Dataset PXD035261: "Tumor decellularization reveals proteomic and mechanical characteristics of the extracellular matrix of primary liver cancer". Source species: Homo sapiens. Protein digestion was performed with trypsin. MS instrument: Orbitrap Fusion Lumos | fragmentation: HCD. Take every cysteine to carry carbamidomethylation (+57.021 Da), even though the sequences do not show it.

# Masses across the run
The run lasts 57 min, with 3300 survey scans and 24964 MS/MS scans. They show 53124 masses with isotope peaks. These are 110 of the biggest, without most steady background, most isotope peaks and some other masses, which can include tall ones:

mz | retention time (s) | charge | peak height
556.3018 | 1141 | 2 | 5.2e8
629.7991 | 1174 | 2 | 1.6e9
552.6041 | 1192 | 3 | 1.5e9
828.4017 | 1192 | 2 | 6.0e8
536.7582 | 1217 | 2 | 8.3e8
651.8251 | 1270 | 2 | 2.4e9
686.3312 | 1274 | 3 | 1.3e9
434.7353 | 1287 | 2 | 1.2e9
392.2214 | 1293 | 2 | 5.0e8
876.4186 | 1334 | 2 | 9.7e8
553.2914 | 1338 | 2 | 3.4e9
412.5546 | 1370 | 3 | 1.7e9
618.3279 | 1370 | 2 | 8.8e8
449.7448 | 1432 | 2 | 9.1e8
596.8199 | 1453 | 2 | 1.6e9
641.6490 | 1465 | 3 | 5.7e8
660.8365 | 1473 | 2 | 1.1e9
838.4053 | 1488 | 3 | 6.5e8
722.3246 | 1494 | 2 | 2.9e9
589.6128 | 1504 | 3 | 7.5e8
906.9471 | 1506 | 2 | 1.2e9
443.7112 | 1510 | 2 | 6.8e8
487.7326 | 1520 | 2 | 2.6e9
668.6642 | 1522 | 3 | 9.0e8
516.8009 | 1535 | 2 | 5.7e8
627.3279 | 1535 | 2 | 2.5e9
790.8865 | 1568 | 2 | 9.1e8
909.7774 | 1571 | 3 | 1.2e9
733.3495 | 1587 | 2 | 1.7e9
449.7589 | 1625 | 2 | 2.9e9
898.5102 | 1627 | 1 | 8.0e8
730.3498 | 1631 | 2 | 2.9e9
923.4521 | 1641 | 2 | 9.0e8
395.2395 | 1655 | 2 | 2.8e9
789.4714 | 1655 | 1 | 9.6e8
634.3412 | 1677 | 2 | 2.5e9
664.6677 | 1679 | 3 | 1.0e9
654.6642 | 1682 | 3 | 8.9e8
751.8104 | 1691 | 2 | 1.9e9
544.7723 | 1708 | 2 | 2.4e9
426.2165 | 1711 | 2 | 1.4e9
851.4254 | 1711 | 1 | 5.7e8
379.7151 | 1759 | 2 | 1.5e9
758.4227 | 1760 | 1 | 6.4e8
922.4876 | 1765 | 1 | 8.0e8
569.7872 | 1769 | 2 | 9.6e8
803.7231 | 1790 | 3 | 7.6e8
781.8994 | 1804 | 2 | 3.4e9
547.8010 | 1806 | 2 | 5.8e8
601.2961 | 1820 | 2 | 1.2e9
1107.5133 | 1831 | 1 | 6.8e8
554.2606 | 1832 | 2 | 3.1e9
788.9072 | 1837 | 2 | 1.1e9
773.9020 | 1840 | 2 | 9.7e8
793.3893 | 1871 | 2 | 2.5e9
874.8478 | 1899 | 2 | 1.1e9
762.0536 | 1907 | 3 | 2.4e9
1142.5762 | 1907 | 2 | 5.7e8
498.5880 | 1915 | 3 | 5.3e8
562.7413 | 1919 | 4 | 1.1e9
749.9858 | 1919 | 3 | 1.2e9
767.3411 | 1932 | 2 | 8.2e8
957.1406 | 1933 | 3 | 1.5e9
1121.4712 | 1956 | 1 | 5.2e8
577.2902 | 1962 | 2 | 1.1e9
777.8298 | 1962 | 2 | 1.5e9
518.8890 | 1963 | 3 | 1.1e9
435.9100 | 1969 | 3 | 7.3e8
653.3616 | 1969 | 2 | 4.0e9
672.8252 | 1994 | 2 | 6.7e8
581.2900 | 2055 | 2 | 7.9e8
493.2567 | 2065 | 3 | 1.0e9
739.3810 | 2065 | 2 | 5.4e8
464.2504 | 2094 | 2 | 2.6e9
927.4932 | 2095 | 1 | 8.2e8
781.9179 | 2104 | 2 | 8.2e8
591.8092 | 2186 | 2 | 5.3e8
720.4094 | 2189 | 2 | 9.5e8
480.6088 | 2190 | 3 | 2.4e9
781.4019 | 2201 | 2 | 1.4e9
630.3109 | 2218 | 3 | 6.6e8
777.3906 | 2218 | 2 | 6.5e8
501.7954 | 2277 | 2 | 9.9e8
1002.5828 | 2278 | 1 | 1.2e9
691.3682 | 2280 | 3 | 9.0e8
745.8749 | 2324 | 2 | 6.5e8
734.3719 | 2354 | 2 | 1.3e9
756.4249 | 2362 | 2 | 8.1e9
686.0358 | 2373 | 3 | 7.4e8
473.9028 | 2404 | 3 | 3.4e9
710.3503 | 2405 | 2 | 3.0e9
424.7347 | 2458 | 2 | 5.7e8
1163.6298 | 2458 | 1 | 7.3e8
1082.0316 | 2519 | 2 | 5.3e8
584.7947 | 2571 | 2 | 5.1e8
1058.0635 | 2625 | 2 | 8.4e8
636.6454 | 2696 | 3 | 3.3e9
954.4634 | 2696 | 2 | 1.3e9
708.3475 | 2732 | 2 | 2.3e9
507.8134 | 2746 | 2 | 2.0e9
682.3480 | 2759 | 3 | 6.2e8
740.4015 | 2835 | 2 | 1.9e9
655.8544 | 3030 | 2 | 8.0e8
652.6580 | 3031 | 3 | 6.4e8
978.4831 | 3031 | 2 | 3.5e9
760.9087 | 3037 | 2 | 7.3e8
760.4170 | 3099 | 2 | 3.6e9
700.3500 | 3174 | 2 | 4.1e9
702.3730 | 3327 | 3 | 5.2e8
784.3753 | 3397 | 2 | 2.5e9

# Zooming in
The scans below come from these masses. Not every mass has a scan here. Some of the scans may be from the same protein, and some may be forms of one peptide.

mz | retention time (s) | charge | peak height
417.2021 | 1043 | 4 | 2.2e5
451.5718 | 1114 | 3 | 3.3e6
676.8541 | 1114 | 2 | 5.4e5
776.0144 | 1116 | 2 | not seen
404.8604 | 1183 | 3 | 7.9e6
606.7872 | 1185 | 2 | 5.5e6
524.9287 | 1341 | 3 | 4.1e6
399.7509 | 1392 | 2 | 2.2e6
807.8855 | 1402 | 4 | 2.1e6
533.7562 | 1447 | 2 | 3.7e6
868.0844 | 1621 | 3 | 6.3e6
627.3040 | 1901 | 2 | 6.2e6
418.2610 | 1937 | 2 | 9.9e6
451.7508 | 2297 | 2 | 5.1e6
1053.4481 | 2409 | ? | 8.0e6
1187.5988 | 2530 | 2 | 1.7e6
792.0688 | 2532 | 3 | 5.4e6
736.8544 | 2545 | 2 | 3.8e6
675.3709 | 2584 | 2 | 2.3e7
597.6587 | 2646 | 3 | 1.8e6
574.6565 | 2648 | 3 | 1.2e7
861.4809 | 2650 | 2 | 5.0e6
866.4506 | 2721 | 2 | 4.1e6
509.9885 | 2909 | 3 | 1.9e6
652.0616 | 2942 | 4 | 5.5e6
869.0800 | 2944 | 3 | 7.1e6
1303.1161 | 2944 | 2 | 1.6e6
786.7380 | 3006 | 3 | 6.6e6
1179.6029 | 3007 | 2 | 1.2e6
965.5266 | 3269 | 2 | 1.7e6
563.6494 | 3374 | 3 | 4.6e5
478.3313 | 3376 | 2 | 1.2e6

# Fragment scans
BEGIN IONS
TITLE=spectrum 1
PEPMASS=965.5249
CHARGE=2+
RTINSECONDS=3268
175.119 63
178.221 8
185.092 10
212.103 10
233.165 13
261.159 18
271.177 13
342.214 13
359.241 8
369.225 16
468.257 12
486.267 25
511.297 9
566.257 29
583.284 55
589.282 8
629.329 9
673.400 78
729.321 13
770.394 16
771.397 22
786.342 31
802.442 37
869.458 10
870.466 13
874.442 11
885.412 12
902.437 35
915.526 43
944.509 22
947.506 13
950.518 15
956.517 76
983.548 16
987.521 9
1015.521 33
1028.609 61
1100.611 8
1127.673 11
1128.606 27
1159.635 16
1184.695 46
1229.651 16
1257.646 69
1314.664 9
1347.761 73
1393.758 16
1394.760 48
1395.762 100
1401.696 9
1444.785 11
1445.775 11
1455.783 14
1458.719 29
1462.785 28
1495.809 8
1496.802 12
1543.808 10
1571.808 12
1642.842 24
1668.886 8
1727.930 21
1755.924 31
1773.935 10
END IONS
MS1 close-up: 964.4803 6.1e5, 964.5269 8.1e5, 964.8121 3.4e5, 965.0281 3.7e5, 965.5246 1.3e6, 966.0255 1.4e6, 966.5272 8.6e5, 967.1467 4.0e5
Peak annotations:
y1+ +R	175.119
y3+ +AL	359.241
y7+	673.400
y8+ +E	802.442
y9+ +L	915.526
y10+ +L	1028.609
y11+ +V	1127.673
y12+ +G	1184.695
y13+ +Y	1347.761
y14+ +D	1462.785
b4+	468.257
b5+ +D	583.284
b8+ +YGV	902.437
b9+ +L	1015.521
b10+ +L	1128.606
b11+ +E	1257.646
b11++	629.329
b12+ +G	1314.664
b13+ +S	1401.696
b14+ +G	1458.719
b15+ +L	1571.808
b16+ +A	1642.842
b17+ +L	1755.924
y2-NH3+	271.177
y3-NH3+	342.214
y14-H2O+	1444.785
y14-NH3+	1445.775
b5-NH3+	566.257
b6-NH3+	729.321
b7-NH3+	786.342
b8-NH3+	885.412
b17-H2O++	869.458
a8+	874.442
a9+	987.521
a10+	1100.611
a11+	1229.651
a15+	1543.808
a17+	1727.930
parent-H2O++	956.517
Rank 1: [Gln->pyro-Glu]-QISRDYGVLLEGSGLALR (confidence 99%)
Source protein: Thioredoxin-dependent peroxide reductase, mitochondrial (PRDX3, P30048)

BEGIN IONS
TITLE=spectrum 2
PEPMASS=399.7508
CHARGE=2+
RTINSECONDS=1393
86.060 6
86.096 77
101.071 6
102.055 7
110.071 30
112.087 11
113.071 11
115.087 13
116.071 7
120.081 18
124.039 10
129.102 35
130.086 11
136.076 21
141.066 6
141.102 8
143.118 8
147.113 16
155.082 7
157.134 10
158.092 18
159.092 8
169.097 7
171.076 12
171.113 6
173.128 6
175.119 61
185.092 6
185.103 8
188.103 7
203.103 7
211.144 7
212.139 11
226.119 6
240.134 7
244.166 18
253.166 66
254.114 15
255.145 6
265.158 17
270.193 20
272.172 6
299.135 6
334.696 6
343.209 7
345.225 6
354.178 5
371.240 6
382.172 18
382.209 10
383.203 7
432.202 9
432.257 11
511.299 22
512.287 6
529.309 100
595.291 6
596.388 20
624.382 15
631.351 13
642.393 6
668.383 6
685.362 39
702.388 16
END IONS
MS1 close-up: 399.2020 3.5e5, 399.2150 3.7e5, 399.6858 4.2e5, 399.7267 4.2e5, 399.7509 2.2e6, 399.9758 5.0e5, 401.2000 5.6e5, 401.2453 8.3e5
Peak annotations:
y1+ +R	175.119
y3+ +GL	345.225
y4+ +S	432.257
y5+ +P	529.309
y5++	265.158
y6++ +R	343.209
b2+ +LR	270.193
b5+ +PSG	511.299
b6+ +L	624.382
y1-NH3+	158.092
y5-NH3+	512.287
y6-NH3+	668.383
y6-NH3++	334.696
b2-NH3+	253.166
a6+	596.388
GL-CO internal	143.118
GL internal	171.113
PS internal	185.092
imm. L/I	86.096
imm. R-NH3	112.087
Rank 1: LRPSGLR (confidence 99%)
Source protein: Serine hydroxymethyltransferase, cytosolic (SHMT1, P34896)

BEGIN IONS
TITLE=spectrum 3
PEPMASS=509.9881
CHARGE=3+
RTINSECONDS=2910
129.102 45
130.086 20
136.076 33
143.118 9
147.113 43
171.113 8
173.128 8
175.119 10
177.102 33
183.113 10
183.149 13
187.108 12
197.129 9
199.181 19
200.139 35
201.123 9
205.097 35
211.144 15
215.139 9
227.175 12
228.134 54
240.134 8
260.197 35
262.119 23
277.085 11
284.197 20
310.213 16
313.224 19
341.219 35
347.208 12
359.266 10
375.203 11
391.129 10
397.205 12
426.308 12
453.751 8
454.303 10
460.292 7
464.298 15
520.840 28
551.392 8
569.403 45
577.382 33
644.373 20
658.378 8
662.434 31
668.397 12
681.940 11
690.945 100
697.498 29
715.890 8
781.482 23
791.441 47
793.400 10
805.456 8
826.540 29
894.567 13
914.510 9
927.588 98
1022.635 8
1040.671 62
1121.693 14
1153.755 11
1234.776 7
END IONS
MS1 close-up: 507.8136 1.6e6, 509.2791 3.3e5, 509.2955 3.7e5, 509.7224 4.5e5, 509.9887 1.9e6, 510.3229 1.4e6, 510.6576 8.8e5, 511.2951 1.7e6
Peak annotations:
y1+ +K	147.113
y2+ +L	260.197
y3+ +V	359.266
y5+ +PI	569.403
y6+ +K	697.498
y7+ +E	826.540
y8+ +T	927.588
y8++	464.298
y9+ +L	1040.671
y9++	520.840
y10+ +L	1153.755
y10++	577.382
y12++ +GL	662.434
y13++ +G	690.945
b2+ +FG	205.097
b3+ +G	262.119
b4+ +L	375.203
y1-H2O+	129.102
y1-NH3+	130.086
y13-H2O++	681.940
a2+	177.102
a4+	347.208
GL-CO internal	143.118
GL internal	171.113
PI-CO internal	183.149
LT-H2O internal	197.129
LL-CO internal	199.181
PI internal	211.144
LT internal	215.139
LL internal	227.175
GGL internal	228.134
GLL internal	284.197
PIV internal	310.213
GGLL internal	341.219
Rank 1: FGGLLLTEKPIVLK (confidence 99%)
Source protein: Cytochrome P450 3A7 (CYP3A7, P24462)

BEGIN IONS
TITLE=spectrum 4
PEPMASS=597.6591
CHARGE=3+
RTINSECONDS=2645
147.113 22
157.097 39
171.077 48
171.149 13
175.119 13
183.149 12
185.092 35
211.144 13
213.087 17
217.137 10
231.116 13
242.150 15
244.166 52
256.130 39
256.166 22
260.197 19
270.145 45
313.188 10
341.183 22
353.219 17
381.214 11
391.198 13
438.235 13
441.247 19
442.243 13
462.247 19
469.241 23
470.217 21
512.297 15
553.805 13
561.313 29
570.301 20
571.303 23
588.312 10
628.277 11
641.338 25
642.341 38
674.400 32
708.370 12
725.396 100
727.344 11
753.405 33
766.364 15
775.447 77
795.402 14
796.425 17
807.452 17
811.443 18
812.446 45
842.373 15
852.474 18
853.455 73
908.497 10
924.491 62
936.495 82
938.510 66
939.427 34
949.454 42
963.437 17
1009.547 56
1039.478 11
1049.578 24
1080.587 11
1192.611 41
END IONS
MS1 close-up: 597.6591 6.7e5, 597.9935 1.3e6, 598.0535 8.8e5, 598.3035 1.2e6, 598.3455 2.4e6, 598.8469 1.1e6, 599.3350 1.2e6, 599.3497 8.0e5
Peak annotations:
y1+ +K	147.113
y2+ +P	244.166
y10+	1192.611
b2+ +GV	157.097
b3+ +V	256.166
y3-H2O+	341.183
Rank 1: GVVVMIPSYVLHHDPK (confidence 90%)
Source protein: Cytochrome P450 3A7 (CYP3A7, P24462)
Likely interfering peptide: SPAYTLVWTR, charge 2, m/z 597.32; its peaks: y1+ 175.119, b2+ 185.092, b3+ 256.130, y3+ 462.247, y4+ 561.313, y5+ 674.400, y6+ 775.447, y7+ 938.510, y8+ 1009.547

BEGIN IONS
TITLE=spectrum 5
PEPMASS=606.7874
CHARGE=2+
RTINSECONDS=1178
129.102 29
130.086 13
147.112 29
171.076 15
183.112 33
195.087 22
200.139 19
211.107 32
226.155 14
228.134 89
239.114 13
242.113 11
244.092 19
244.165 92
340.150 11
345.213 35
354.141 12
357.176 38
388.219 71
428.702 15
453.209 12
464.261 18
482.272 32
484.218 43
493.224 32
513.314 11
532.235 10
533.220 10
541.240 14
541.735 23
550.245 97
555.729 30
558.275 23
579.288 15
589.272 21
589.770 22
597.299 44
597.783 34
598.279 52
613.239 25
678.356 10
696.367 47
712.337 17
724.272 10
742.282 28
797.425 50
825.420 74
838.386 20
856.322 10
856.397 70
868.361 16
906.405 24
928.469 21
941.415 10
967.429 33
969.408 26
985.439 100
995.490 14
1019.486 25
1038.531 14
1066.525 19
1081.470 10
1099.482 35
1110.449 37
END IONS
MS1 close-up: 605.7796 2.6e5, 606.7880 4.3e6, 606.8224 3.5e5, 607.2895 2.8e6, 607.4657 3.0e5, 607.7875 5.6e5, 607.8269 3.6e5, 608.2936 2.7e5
Peak annotations:
y1+ +K	147.112
y2+ +P	244.165
y3+ +T	345.213
y4+ +H	482.272
y5+ +D	597.299
y6+ +V	696.367
y7+ +C	856.397
y7++	428.702
y8+ +E	985.439
y8++	493.224
y9+ +N	1099.482
y9++	550.245
b2+ +LN	228.134
b3+ +E	357.176
b7+	868.361
b8+ +T	969.408
y1-H2O+	129.102
y1-NH3+	130.086
y2-H2O+	226.155
y4-H2O+	464.261
y5-H2O+	579.288
y6-H2O+	678.356
y7-H2O+	838.386
y8-H2O+	967.429
y8-H2O++	484.218
y9-H2O+	1081.470
y9-H2O++	541.240
y9-NH3++	541.735
b2-NH3+	211.107
b3-NH3+	340.150
a2+	200.139
a8+	941.415
parent-H2O++	597.783
parent-NH3++	598.279
HT internal	239.114
NE internal	244.092
DHT internal	354.141
VDHT internal	453.209
Rank 1: LNECVDHTPK (confidence 99%)
Source protein: Glutathione S-transferase omega-1 (GSTO1, P78417)

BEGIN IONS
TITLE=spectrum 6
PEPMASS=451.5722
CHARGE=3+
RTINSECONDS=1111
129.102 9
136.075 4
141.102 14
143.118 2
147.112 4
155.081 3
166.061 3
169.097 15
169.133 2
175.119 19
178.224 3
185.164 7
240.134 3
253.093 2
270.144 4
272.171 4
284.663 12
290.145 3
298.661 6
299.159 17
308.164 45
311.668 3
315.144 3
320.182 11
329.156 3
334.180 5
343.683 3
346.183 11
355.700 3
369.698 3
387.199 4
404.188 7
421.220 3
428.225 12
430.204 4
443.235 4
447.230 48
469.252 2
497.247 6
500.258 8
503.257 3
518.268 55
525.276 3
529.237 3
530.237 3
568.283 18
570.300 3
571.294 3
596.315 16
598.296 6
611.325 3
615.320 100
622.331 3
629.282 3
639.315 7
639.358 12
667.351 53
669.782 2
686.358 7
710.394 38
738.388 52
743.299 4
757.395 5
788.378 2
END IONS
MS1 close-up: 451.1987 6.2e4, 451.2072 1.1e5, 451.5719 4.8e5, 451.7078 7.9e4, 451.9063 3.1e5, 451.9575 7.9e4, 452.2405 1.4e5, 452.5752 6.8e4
Peak annotations:
y1+ +R	175.119
y3+ +GN	346.183
y4+ +T	447.230
y5+ +A	518.268
y6+ +P	615.320
y6++	308.164
y7+ +A	686.358
y7++	343.683
y8+ +A	757.395
b4+	428.225
b5+ +P	525.276
b6+ +A	596.315
b6++	298.661
b7+ +A	667.351
b7++	334.180
b8+ +A	738.388
b8++	369.698
y3-NH3+	329.156
y4-NH3+	430.204
y5-H2O+	500.258
y6-NH3+	598.296
y6-H2O++	299.159
b6-NH3++	290.145
a2+	129.102
a7+	639.358
a8+	710.394
PA-CO internal	141.102
PA internal	169.097
PAA internal	240.134
PAT internal	270.144
Rank 1: VGRDPAAAPATGNR (confidence 99%)
Source protein: 2-oxoglutarate dehydrogenase-like, mitochondrial (OGDHL, Q9ULD0)

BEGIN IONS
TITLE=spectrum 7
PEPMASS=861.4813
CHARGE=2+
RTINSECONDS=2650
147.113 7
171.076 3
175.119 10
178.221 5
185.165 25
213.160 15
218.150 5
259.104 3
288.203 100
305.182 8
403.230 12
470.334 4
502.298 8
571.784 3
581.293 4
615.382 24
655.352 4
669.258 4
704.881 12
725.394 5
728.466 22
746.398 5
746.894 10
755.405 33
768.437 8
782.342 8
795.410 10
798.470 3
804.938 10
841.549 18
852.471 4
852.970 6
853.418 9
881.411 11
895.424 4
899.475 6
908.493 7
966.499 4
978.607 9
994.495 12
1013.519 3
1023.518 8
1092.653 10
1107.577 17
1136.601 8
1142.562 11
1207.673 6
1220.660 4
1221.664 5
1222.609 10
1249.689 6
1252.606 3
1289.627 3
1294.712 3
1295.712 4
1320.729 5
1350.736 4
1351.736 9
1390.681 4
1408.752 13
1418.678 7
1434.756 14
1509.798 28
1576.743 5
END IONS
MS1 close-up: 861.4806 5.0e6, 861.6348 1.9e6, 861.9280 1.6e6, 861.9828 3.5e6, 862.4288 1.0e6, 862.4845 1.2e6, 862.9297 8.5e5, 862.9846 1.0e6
Peak annotations:
y1+ +R	175.119
y2+ +L	288.203
y3+ +D	403.230
y4+ +V	502.298
y5+ +L	615.382
y6+ +I	728.466
y7+ +L	841.549
y8+ +H	978.607
y9+ +N	1092.653
y10+ +D	1207.673
y11+ +S	1294.712
y12+ +G	1351.736
y13+ +G	1408.752
y13++	704.881
y14+ +T	1509.798
y14++	755.405
y15++ +V	804.938
b2+ +IV	213.160
b9+	881.411
b10+ +L	994.495
b11+ +I	1107.577
b12+ +L	1220.660
b14+ +VD	1434.756
y14-H2O++	746.398
y14-NH3++	746.894
a2+	185.165
a9+	853.418
a10+	966.499
parent-H2O++	852.471
parent-NH3++	852.970
b12+ M+1	1221.664
y11+ M+1	1295.712
Rank 1: IVTGGSDNHLILVDLR (confidence 99%)
Source protein: Serine hydroxymethyltransferase, cytosolic (SHMT1, P34896)

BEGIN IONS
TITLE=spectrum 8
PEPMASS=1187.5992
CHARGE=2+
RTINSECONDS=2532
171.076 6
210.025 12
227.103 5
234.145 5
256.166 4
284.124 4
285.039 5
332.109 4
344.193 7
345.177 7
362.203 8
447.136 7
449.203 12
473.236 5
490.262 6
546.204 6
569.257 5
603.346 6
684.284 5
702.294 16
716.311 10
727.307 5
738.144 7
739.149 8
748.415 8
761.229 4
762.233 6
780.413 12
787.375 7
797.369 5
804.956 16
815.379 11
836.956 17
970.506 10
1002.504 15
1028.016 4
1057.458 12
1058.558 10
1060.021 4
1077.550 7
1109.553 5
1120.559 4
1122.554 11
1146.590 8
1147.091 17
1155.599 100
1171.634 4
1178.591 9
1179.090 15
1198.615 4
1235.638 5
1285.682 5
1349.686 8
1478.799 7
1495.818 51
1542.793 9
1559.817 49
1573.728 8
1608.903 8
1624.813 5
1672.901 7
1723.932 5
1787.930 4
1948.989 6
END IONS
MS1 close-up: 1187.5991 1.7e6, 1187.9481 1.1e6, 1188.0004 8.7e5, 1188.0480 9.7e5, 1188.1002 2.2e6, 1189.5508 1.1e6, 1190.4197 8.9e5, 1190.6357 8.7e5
Peak annotations:
y2+ +SK	234.145
y3+ +Q	362.203
y4+ +Q	490.262
y5+ +L	603.346
y9+	1122.554
y10+ +I	1235.638
y11+ +N	1349.686
y13+ +PL	1559.817
y13++	780.413
y14+ +L	1672.901
y14++	836.956
y15+ +D	1787.930
y17++ +SE	1002.504
y18++ +D	1060.021
y19++ +V	1109.553
b3+ +GVV	256.166
b7+	702.294
b8+ +L	815.379
b15+	1624.813
y3-H2O+	344.193
y3-NH3+	345.177
y4-NH3+	473.236
y9-CH4SO+	1058.558
y10-CH4SO+	1171.634
y11-CH4SO+	1285.682
y13-CH4SO+	1495.818
y13-NH3+	1542.793
y13-CH4SO++	748.415
y14-CH4SO+	1608.903
y14-CH4SO++	804.956
y15-CH4SO+	1723.932
y17-CH4SO++	970.506
y18-CH4SO++	1028.016
y19-CH4SO++	1077.550
b6-H2O+	569.257
b7-H2O+	684.284
b8-H2O+	797.369
b18-CH4SO+	1948.989
parent-CH4SO++	1155.599
parent-H2O++	1178.591
parent-NH3++	1179.090
DSE internal	332.109
DSED internal	447.136
Rank 1: GVVDSEDLPLNISREM[Oxidation]LQQSK (confidence 99%)
Source protein: Heat shock protein HSP 90-alpha (HSP90AA1, P07900) (or a close relative)

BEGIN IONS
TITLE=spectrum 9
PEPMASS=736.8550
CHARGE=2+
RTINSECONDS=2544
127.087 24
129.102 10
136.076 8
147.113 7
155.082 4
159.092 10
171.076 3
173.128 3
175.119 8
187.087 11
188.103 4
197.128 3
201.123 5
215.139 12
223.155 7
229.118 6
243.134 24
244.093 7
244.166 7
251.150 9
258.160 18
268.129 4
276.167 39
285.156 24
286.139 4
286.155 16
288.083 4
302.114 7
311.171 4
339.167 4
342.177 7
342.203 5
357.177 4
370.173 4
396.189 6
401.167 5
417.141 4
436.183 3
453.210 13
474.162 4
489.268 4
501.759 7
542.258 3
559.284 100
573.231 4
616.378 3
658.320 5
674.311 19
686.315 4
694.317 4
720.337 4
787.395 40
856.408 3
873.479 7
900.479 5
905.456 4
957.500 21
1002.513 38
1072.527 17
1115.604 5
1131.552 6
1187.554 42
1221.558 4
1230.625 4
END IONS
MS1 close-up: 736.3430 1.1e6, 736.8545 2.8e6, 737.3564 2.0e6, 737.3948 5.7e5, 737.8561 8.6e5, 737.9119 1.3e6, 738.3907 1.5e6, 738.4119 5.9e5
Peak annotations:
y1+ +R	175.119
y2+ +T	276.167
y5+ +PAD	559.284
y6+ +D	674.311
y7+ +I	787.395
y8+ +I	900.479
y9+ +G	957.500
y10+ +D	1072.527
y11+ +D	1187.554
b2+ +VW	286.155
b5+ +DDG	573.231
b6+ +I	686.315
y5-NH3+	542.258
a2+	258.160
a6+	658.320
ID-CO internal	201.123
ID internal	229.118
DGI internal	286.139
DDG internal	288.083
WD internal	302.114
IID internal	342.203
DDGI internal	401.167
WDD internal	417.141
WDDG internal	474.162
imm. W	159.092
Rank 1: VWDDGIIDPADTR (confidence 99%)
Source protein: Methylcrotonoyl-CoA carboxylase beta chain, mitochondrial (MCCC2, Q9HCC0)

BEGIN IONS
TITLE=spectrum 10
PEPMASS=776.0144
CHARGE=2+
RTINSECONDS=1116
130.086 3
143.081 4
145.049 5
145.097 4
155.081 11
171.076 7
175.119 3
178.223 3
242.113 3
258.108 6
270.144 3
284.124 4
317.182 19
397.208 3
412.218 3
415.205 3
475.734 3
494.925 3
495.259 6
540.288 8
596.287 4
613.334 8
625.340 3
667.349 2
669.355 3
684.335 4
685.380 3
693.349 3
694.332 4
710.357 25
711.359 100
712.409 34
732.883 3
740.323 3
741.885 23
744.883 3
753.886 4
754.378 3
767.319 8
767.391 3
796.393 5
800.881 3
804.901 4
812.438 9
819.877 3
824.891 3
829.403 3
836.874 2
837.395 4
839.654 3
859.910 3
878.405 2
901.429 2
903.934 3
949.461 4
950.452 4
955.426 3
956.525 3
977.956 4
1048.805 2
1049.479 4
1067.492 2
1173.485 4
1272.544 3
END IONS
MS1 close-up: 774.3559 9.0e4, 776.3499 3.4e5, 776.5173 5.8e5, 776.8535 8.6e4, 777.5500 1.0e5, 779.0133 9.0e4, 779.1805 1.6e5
Peak annotations: none made
Rank 1: none found

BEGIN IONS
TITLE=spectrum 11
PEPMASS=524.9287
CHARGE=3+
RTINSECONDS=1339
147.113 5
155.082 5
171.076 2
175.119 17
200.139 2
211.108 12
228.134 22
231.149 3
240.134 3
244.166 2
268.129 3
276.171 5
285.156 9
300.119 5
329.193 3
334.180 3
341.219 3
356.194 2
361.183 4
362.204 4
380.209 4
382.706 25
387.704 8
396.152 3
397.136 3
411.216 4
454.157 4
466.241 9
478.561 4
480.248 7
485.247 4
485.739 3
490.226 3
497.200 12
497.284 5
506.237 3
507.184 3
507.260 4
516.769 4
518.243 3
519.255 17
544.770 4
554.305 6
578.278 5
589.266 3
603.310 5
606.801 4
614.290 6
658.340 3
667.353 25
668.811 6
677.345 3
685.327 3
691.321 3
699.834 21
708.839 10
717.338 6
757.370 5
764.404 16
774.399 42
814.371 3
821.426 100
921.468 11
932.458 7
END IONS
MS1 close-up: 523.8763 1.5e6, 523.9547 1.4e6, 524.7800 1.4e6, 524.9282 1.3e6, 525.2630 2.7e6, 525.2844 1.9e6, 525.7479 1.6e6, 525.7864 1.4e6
Peak annotations:
y1+ +R	175.119
y3+ +AD	361.183
y4+ +E	490.226
y5+ +L	603.310
y6++ +R	380.209
y8++ +AE	480.248
y9++ +E	544.770
y12++ +AQE	708.839
b4+	485.247
b5+ +E	614.290
b6+ +A	685.327
b7+ +E	814.371
b8++ +R	485.739
b10++ +LE	606.801
b12++ +AD	699.834
b12-NH3++	691.321
parent-NH3+++	519.255
Rank 1: RAQEEAERLEADR (confidence 99%)
Source protein: Ezrin (EZR, P15311)

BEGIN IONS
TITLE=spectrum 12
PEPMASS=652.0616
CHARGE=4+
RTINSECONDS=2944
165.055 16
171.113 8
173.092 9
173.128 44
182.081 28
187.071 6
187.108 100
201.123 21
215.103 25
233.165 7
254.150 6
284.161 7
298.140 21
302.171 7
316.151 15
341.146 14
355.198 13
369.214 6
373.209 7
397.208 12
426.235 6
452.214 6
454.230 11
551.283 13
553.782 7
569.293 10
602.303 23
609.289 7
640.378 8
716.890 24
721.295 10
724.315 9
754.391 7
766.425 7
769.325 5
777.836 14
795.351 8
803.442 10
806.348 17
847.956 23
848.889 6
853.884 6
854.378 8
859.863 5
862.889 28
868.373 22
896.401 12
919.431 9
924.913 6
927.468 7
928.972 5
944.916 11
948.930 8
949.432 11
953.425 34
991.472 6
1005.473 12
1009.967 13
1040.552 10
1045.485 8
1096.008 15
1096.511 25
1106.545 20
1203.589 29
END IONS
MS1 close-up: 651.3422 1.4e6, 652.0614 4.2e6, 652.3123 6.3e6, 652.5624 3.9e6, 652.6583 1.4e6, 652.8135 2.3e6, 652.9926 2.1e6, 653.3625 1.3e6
Peak annotations:
y1+ +Y	182.081
y14++	868.373
y15++ +I	924.913
y16++ +G	953.425
y17++ +I	1009.967
y18++ +A	1045.485
y19++ +T	1096.008
b2+ +DV	215.103
b3+ +T	316.151
y14-NH3++	859.863
y16-NH3++	944.916
b3-H2O+	298.140
b4-H2O+	397.208
b6-H2O+	569.293
a2+	187.108
TVT-H2O internal	284.161
TVT internal	302.171
TVTA internal	373.209
y19++ M+1	1096.511
Rank 1: DVTVTAIGIGDMFHEKHESENLY (confidence 90%)
Source protein: Collagen alpha-2(VI) chain (COL6A2, P12110)

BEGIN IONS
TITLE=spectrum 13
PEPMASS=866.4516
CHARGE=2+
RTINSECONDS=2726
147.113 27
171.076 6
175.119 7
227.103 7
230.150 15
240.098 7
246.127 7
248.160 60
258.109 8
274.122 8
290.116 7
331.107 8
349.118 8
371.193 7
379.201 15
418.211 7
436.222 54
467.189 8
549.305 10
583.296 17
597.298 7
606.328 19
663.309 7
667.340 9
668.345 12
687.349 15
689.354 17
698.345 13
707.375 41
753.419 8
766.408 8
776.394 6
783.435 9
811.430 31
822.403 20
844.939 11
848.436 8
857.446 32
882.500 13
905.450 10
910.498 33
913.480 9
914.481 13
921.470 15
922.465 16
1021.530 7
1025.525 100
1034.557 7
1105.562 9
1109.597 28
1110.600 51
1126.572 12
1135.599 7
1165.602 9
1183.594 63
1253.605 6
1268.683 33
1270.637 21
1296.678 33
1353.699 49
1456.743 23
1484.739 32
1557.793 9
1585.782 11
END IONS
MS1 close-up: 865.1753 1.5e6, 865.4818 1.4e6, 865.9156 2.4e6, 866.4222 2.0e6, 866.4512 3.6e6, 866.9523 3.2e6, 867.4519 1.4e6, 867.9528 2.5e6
Peak annotations:
y1+ +K	147.113
y2+ +T	248.160
y3+ +M	379.201
y4+ +G	436.222
y5+ +I	549.305
y6+ +G	606.328
y7+ +T	707.375
y8+ +D	822.403
y9+ +V	921.470
y10+ +I	1034.557
y11+ +T	1135.599
y14++ +RTL	753.419
b5+	597.298
b6+ +T	698.345
b7+ +I	811.430
b8+ +V	910.498
b9+ +D	1025.525
b10+ +T	1126.572
b11+ +G	1183.594
b12+ +I	1296.678
b13+ +G	1353.699
b14+ +M	1484.739
b15+ +T	1585.782
y2-H2O+	230.150
y4-H2O+	418.211
b4-NH3+	467.189
b11-H2O++	583.296
b13-H2O++	668.345
a7+	783.435
a8+	882.500
a12+	1268.683
a14+	1456.743
a15+	1557.793
parent-H2O++	857.446
GMT internal	290.116
Rank 1: [Gln->pyro-Glu]-QDRTLTIVDTGIGMTK (confidence 99%)
Source protein: Heat shock protein HSP 90-alpha (HSP90AA1, P07900) (or a close relative)

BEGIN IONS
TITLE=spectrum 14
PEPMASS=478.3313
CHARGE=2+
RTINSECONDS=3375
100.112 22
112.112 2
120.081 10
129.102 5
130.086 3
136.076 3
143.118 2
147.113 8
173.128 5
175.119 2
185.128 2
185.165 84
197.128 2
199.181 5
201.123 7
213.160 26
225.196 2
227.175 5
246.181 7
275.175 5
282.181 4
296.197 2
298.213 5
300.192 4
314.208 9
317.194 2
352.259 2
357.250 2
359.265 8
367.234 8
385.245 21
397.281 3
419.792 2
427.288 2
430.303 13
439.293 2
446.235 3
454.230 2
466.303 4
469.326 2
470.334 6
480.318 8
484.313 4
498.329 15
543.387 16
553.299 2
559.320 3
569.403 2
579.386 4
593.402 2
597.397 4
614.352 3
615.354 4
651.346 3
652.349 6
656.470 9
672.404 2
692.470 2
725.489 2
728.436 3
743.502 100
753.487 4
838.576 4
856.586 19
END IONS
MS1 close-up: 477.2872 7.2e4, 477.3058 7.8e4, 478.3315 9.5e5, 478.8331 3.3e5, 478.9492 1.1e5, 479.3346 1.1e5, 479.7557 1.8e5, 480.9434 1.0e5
Peak annotations:
y1+ +K	147.113
y2+ +V	246.181
y3+ +L	359.265
y4+ +A	430.303
y5+ +L	543.387
y6+ +L	656.470
y7+ +S	743.502
y8+ +L	856.586
b2+ +VL	213.160
b3+ +S	300.192
b6+ +LLA	597.397
y1-H2O+	129.102
y1-NH3+	130.086
y7-H2O+	725.489
y8-H2O+	838.576
y8-H2O++	419.792
b3-H2O+	282.181
b6-H2O+	579.386
b7-H2O+	692.470
a2+	185.165
a6+	569.403
parent-H2O++	469.326
LS-CO internal	173.128
LA internal	185.128
LL-CO internal	199.181
LS internal	201.123
LL internal	227.175
LSL-H2O internal	296.197
LLA internal	298.213
LSL internal	314.208
SLLA internal	385.245
LALV internal	397.281
LSLL internal	427.288
Rank 1: VLSLLALVK (confidence 99%)
Source protein: Proteasome activator complex subunit 2 (PSME2, Q9UL46)

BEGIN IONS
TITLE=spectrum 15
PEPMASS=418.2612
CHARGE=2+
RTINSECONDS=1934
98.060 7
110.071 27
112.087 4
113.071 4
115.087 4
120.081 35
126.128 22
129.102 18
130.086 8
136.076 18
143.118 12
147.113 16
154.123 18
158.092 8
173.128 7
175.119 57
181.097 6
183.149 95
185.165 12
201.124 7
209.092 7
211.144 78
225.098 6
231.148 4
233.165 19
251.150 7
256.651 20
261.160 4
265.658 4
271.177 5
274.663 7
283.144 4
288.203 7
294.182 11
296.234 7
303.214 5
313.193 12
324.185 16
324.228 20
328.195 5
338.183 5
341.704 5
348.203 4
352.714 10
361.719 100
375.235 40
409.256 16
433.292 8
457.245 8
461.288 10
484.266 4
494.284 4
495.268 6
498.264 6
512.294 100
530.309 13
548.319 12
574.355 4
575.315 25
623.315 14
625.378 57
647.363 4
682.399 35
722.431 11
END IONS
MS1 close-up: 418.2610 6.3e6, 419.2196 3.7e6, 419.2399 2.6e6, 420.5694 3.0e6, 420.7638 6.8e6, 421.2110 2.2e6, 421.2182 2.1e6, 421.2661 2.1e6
Peak annotations:
y1+ +R	175.119
y3+ +TV	375.235
y4+ +H	512.294
y4++	256.651
y5+ +L	625.378
y5++	313.193
y6+ +P	722.431
y6++	361.719
b2+ +IP	211.144
b3+ +L	324.228
b4+ +H	461.288
b4++	231.148
y1-NH3+	158.092
y4-H2O+	494.284
y4-NH3+	495.268
y6-H2O++	352.714
a2+	183.149
a3+	296.234
a4+	433.292
parent-H2O++	409.256
TV-CO internal	173.128
TV internal	201.124
LH internal	251.150
HTV internal	338.183
PLH internal	348.203
PLHTV internal	548.319
imm. H	110.071
imm. R-NH3	112.087
Rank 1: IPLHTVR (confidence 60%) / IPLSHIR (confidence 35%)
Source protein: Double-strand break repair protein MRE11 (MRE11, P49959) (or a close relative), if the peptide is right

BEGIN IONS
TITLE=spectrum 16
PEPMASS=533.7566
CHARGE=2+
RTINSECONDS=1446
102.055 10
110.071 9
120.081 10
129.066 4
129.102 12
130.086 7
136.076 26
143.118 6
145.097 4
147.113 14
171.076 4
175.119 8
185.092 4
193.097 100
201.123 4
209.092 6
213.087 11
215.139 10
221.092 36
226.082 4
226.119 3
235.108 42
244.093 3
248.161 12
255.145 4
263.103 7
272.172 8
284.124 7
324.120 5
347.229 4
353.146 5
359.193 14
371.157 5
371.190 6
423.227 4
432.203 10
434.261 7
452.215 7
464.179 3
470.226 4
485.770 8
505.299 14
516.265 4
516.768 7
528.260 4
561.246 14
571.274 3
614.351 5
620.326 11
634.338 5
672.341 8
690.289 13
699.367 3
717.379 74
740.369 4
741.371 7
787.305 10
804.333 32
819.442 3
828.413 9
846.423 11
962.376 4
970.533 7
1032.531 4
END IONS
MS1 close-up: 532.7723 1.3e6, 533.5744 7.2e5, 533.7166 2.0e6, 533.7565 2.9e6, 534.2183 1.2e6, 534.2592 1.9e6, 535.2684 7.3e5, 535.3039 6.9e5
Peak annotations:
y1+ +K	147.113
y2+ +T	248.161
y3+ +V	347.229
y4+ +S	434.261
y5+ +A	505.299
y6+ +D	620.326
y7+ +P	717.379
y7++	359.193
y8+ +E	846.423
b2+ +GY	221.092
y1-H2O+	129.102
y1-NH3+	130.086
y7-H2O+	699.367
y8-H2O+	828.413
a2+	193.097
PD-CO internal	185.092
VT internal	201.123
PD internal	213.087
PDA internal	284.124
PDAS internal	371.157
PDASV internal	470.226
PDASVT internal	571.274
imm. E	102.055
imm. Y	136.076
Rank 1: GYEPDASVTK (confidence 99%)
Source protein: Ornithine transcarbamylase, mitochondrial (OTC, P00480)

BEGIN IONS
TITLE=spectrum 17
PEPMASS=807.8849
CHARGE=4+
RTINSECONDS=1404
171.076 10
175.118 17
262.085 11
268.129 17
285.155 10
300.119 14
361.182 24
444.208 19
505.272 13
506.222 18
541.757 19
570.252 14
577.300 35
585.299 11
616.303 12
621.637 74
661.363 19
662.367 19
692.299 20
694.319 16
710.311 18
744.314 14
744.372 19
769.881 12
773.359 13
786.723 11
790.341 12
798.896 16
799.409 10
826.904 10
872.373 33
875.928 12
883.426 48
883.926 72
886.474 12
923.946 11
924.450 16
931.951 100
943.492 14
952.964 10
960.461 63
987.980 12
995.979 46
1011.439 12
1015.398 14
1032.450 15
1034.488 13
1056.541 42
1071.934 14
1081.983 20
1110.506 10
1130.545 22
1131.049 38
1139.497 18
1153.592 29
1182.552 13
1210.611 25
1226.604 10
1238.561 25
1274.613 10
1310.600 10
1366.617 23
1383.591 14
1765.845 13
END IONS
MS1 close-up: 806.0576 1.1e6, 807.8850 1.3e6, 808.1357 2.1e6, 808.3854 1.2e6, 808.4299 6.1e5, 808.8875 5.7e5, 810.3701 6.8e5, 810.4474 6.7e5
Peak annotations: none made
Rank 1: none found

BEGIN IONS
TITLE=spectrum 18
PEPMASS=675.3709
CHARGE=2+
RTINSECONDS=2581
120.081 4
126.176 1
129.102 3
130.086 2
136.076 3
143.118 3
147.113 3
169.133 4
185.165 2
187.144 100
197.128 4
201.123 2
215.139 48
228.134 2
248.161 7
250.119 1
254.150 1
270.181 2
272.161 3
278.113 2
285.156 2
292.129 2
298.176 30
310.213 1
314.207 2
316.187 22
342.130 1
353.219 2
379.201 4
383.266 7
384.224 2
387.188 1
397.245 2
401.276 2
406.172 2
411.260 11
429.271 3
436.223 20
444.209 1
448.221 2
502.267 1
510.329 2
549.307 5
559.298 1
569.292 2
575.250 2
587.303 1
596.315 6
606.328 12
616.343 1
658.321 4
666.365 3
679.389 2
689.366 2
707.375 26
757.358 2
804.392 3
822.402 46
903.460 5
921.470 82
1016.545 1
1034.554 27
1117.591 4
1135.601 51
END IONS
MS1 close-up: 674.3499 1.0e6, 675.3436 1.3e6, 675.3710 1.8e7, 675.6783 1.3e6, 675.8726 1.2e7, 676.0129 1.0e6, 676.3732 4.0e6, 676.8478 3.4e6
Peak annotations:
y1+ +K	147.113
y2+ +T	248.161
y3+ +M	379.201
y4+ +G	436.223
y5+ +I	549.307
y6+ +G	606.328
y7+ +T	707.375
y8+ +D	822.402
y9+ +V	921.470
y10+ +I	1034.554
y11+ +T	1135.601
b2+ +TL	215.139
b3+ +T	316.187
b4+ +I	429.271
y1-H2O+	129.102
y1-NH3+	130.086
y7-H2O+	689.366
y8-H2O+	804.392
y9-H2O+	903.460
y10-H2O+	1016.545
y11-H2O+	1117.591
y11-H2O++	559.298
b2-H2O+	197.128
b3-H2O+	298.176
b4-H2O+	411.260
b5-H2O+	510.329
a2+	187.144
a4+	401.276
parent-H2O++	666.365
GIG internal	228.134
TGI-H2O internal	254.150
TGI internal	272.161
TIV internal	314.207
DTGI internal	387.188
Rank 1: TLTIVDTGIGMTK (confidence 50%) / TLTLVDTGIGMTK (confidence 50%)
Source protein: Heat shock protein HSP 90-alpha (HSP90AA1, P07900) (or a close relative)

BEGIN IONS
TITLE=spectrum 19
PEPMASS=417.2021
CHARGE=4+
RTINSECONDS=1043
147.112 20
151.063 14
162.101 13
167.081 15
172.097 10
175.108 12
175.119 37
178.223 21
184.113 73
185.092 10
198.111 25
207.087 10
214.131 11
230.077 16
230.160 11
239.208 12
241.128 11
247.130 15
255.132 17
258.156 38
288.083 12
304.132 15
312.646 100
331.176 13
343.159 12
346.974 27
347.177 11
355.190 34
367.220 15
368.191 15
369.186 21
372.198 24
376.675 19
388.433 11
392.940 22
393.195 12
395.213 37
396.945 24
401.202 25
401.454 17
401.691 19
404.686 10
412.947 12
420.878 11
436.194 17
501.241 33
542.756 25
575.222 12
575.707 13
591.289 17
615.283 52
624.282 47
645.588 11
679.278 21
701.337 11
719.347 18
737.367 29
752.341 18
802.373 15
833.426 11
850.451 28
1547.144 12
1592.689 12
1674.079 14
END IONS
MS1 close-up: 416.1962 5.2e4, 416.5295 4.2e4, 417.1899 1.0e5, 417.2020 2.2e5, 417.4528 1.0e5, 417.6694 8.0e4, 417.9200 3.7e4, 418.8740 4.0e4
Peak annotations:
y1+ +R	175.119
y3+ +NM[Oxidation]	436.194
y5+ +NE	679.278
b2+ +RT	258.156
b3+ +H	395.213
b3++	198.111
b4++ +N	255.132
b5+ +D	624.282
b5++	312.646
b6+ +I	737.367
b6++	369.186
b7+ +I	850.451
y3-CH4SO+	372.198
y4-CH4SO+	501.241
y5-CH4SO+	615.283
y6-CH4SO+	752.341
b2-NH3+	241.128
b5-NH3++	304.132
b7-NH3+	833.426
a2+	230.160
a3+	367.220
parent-CH4SO++++	401.202
parent-NH3++++	412.947
NDI internal	343.159
parent-CH4SO++++ M+1	401.454
Rank 1: RTHNDIIHNENM[Oxidation]R (confidence 99%)
Source protein: Ezrin (EZR, P15311)

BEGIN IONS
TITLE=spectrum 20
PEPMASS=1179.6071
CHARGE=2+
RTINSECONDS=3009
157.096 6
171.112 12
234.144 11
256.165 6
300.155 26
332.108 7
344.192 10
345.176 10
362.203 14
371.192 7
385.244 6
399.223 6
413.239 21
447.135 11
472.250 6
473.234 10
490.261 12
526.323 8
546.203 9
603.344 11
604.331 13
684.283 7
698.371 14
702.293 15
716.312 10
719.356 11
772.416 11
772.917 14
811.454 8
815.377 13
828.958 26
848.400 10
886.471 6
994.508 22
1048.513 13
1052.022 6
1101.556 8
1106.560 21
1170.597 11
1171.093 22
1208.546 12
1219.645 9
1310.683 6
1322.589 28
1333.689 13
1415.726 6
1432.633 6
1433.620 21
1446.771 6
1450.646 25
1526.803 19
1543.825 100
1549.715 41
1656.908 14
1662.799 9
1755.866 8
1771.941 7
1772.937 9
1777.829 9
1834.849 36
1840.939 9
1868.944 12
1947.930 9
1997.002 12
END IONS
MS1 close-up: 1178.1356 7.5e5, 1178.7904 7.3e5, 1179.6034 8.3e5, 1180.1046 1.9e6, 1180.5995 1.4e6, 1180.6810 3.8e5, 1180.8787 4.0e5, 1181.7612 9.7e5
Relative to scan 8, this peptide measures about 15.98 Da lighter. Recurring here: scan 8's b3+, b7+, b8+, y2+, y3+, y4+ and y5+. Moved by the same mass, divided by the ion's charge: that scan's y9+ to 1106.560, y10+ to 1219.645, y11+ to 1333.689, y13+ to 1543.825, y13++ to 772.416.
Peak annotations:
y2+ +SK	234.144
y3+ +Q	362.203
y4+ +Q	490.261
y5+ +L	603.344
y9+	1106.560
y10+ +I	1219.645
y11+ +N	1333.689
y12+ +L	1446.771
y13+ +P	1543.825
y13++	772.416
y14+ +L	1656.908
y14++	828.958
y15+ +D	1771.941
y15++	886.471
y17++ +SE	994.508
y18++ +D	1052.022
y19++ +V	1101.556
b2+ +GV	157.096
b3+ +V	256.165
b4+ +D	371.192
b7+ +SED	702.293
b8+ +L	815.377
b16+	1755.866
b17+ +L	1868.944
b18+ +Q	1997.002
y3-H2O+	344.192
y3-NH3+	345.176
y4-H2O+	472.250
y4-NH3+	473.234
y13-NH3+	1526.803
b7-H2O+	684.283
a17+	1840.939
parent-H2O++	1170.597
parent-NH3++	1171.093
DSE internal	332.108
DSED internal	447.135
y13++ M+1	772.917
y15+ M+1	1772.937
Rank 1: GVVDSEDLPLNISREMLQQSK (confidence 99%)
Source protein: Heat shock protein HSP 90-alpha (HSP90AA1, P07900) (or a close relative)
Likely interfering peptide: AVELLGDIVQNCSLEDSQIEK, charge 2, m/z 1180.59; its peaks: b2+ 171.112, b3+ 300.155, b4+ 413.239, b5+ 526.323, y5+ 604.331, b7+ 698.371, y6+ 719.356, b8+ 811.454, y7+ 848.400, y9+ 1048.513, y10+ 1208.546, y11+ 1322.589, y12+ 1450.646, y13+ 1549.715, y14+ 1662.799, y15+ 1777.829, y16+ 1834.849, y17+ 1947.930

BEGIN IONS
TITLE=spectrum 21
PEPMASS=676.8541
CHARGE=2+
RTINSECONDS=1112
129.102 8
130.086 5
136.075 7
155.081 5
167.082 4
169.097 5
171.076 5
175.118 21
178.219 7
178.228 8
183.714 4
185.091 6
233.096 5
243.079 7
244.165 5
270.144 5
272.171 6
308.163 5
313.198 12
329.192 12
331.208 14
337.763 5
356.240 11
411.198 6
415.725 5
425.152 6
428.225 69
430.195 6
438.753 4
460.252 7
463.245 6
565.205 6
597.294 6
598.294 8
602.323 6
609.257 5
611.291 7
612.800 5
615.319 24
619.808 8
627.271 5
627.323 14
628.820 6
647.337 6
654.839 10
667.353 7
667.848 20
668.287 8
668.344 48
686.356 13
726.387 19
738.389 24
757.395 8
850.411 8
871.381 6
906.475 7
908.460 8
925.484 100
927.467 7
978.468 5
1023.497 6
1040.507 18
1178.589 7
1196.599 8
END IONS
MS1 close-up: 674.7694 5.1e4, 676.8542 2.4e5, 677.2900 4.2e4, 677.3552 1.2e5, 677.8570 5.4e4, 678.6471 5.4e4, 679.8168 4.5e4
Same neutral mass as scan 6, at another charge and at about the same time. Recurring here: scan 6's b4+, b7+, b8+, y1+, y6+, y7+ and y8+.
Peak annotations:
y1+ +R	175.118
y6+	615.319
y7+ +A	686.356
y8+ +A	757.395
y10+ +PA	925.484
y10++	463.245
y11+ +D	1040.507
y13++ +GR	627.323
b3+ +VGR	313.198
b4+ +D	428.225
b7+ +PAA	667.353
b8+ +A	738.389
b10+ +PA	906.475
b13+ +TGN	1178.589
y6-NH3+	598.294
y10-NH3+	908.460
b4-NH3+	411.198
a2+	129.102
parent-H2O++	667.848
parent-NH3++	668.344
PA internal	169.097
PAT internal	270.144
Rank 1: VGRDPAAAPATGNR (confidence 99%)
Source protein: 2-oxoglutarate dehydrogenase-like, mitochondrial (OGDHL, Q9ULD0)

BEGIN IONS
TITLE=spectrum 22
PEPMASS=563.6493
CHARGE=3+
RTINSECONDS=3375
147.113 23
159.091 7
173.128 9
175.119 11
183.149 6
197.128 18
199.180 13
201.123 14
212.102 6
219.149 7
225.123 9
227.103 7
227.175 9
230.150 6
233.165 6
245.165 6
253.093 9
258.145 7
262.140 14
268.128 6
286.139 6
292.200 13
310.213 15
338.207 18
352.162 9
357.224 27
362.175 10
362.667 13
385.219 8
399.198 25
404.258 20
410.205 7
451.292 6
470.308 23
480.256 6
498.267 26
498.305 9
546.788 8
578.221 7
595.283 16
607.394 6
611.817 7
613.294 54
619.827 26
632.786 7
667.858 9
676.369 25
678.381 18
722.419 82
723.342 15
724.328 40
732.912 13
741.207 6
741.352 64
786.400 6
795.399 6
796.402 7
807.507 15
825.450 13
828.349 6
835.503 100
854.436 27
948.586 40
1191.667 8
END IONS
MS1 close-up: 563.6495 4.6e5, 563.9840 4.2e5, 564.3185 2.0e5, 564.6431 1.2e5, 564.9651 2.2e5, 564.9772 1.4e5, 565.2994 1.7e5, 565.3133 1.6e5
Peak annotations:
y1+ +K	147.113
y2+ +D	262.140
y3+ +H	399.198
y4+ +V	498.267
y5+ +D	613.294
y6+ +Q	741.352
y7+ +L	854.436
y10++ +RDI	619.827
y11++ +I	676.369
y12++ +I	732.912
b2+ +[Gln->pyro-Glu]-QL	225.123
b3+ +I	338.207
b4+ +I	451.292
b5+ +R	607.394
b6+ +D	722.419
b7+ +I	835.503
b8+ +L	948.586
b10+ +QD	1191.667
y4-H2O+	480.256
y5-H2O+	595.283
y6-H2O+	723.342
y6-NH3+	724.328
y6-H2O++	362.175
y6-NH3++	362.667
y11-NH3++	667.858
a2+	197.128
a3+	310.213
a7+	807.507
LI-CO internal	199.180
LI internal	227.175
HD internal	253.093
DVH internal	352.162
IRD internal	385.219
IIRD internal	498.305
Rank 1: [Gln->pyro-Glu]-QLIIRDILQDVHDK (confidence 99%)
Source protein: Nuclear pore complex protein Nup205 (NUP205, Q92621)

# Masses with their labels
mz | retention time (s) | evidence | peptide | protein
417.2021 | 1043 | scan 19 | RTHNDIIHNENM[Oxidation]R | EZR
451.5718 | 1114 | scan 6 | VGRDPAAAPATGNR | OGDHL
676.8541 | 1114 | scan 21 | VGRDPAAAPATGNR | OGDHL
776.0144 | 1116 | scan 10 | unassigned | -
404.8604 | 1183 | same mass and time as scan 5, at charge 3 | LNECVDHTPK | GSTO1
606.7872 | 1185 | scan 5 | LNECVDHTPK | GSTO1
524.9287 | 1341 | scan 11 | RAQEEAERLEADR | EZR
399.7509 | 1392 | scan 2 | LRPSGLR | SHMT1
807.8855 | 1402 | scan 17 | unassigned | -
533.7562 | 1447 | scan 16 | GYEPDASVTK | OTC
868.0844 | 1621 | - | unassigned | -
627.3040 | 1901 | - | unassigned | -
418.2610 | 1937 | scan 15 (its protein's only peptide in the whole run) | IPLHTVR (uncertain) | MRE11 (or a close relative), if the peptide is right (rests on one peptide)
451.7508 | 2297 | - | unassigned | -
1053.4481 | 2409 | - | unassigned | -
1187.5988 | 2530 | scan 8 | GVVDSEDLPLNISREM[Oxidation]LQQSK | HSP90AA1 (or a close relative)
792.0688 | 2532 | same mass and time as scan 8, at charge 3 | GVVDSEDLPLNISREM[Oxidation]LQQSK | HSP90AA1 (or a close relative)
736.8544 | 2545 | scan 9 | VWDDGIIDPADTR | MCCC2
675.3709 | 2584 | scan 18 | TLTIVDTGIGMTK (I or L uncertain) | HSP90AA1 (or a close relative)
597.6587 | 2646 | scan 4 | GVVVMIPSYVLHHDPK | CYP3A7
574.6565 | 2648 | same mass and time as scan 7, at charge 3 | IVTGGSDNHLILVDLR | SHMT1
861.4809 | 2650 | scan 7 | IVTGGSDNHLILVDLR | SHMT1
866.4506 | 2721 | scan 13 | [Gln->pyro-Glu]-QDRTLTIVDTGIGMTK | HSP90AA1 (or a close relative)
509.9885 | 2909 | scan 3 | FGGLLLTEKPIVLK | CYP3A7
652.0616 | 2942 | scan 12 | DVTVTAIGIGDMFHEKHESENLY | COL6A2
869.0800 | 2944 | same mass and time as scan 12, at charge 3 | DVTVTAIGIGDMFHEKHESENLY | COL6A2
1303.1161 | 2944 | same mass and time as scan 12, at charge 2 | DVTVTAIGIGDMFHEKHESENLY | COL6A2
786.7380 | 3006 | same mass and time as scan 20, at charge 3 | GVVDSEDLPLNISREMLQQSK | HSP90AA1 (or a close relative)
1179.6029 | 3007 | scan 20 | GVVDSEDLPLNISREMLQQSK | HSP90AA1 (or a close relative)
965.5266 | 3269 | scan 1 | [Gln->pyro-Glu]-QISRDYGVLLEGSGLALR | PRDX3
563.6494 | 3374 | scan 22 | [Gln->pyro-Glu]-QLIIRDILQDVHDK | NUP205
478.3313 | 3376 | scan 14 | VLSLLALVK | PSME2

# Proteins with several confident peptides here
- Scans 2 and 7: 2 peptides of Serine hydroxymethyltransferase, cytosolic (SHMT1, P34896). These scans cover residues 349-364 and 396-402 of its 483 residues.
- Scans 3 and 4: 2 peptides of Cytochrome P450 3A7 (CYP3A7, P24462). These scans cover residues 391-406 and 479-492 of its 503 residues.
- Scans 8, 13, 18 and 20: 3 peptides of Heat shock protein HSP 90-alpha (HSP90AA1, P07900). These scans cover residues 85-100 and 387-407 of its 732 residues. Each could also come from a close relative.
- Scans 11 and 19: 2 peptides of Ezrin (EZR, P15311). These scans cover residues 381-393 and 547-559 of its 586 residues.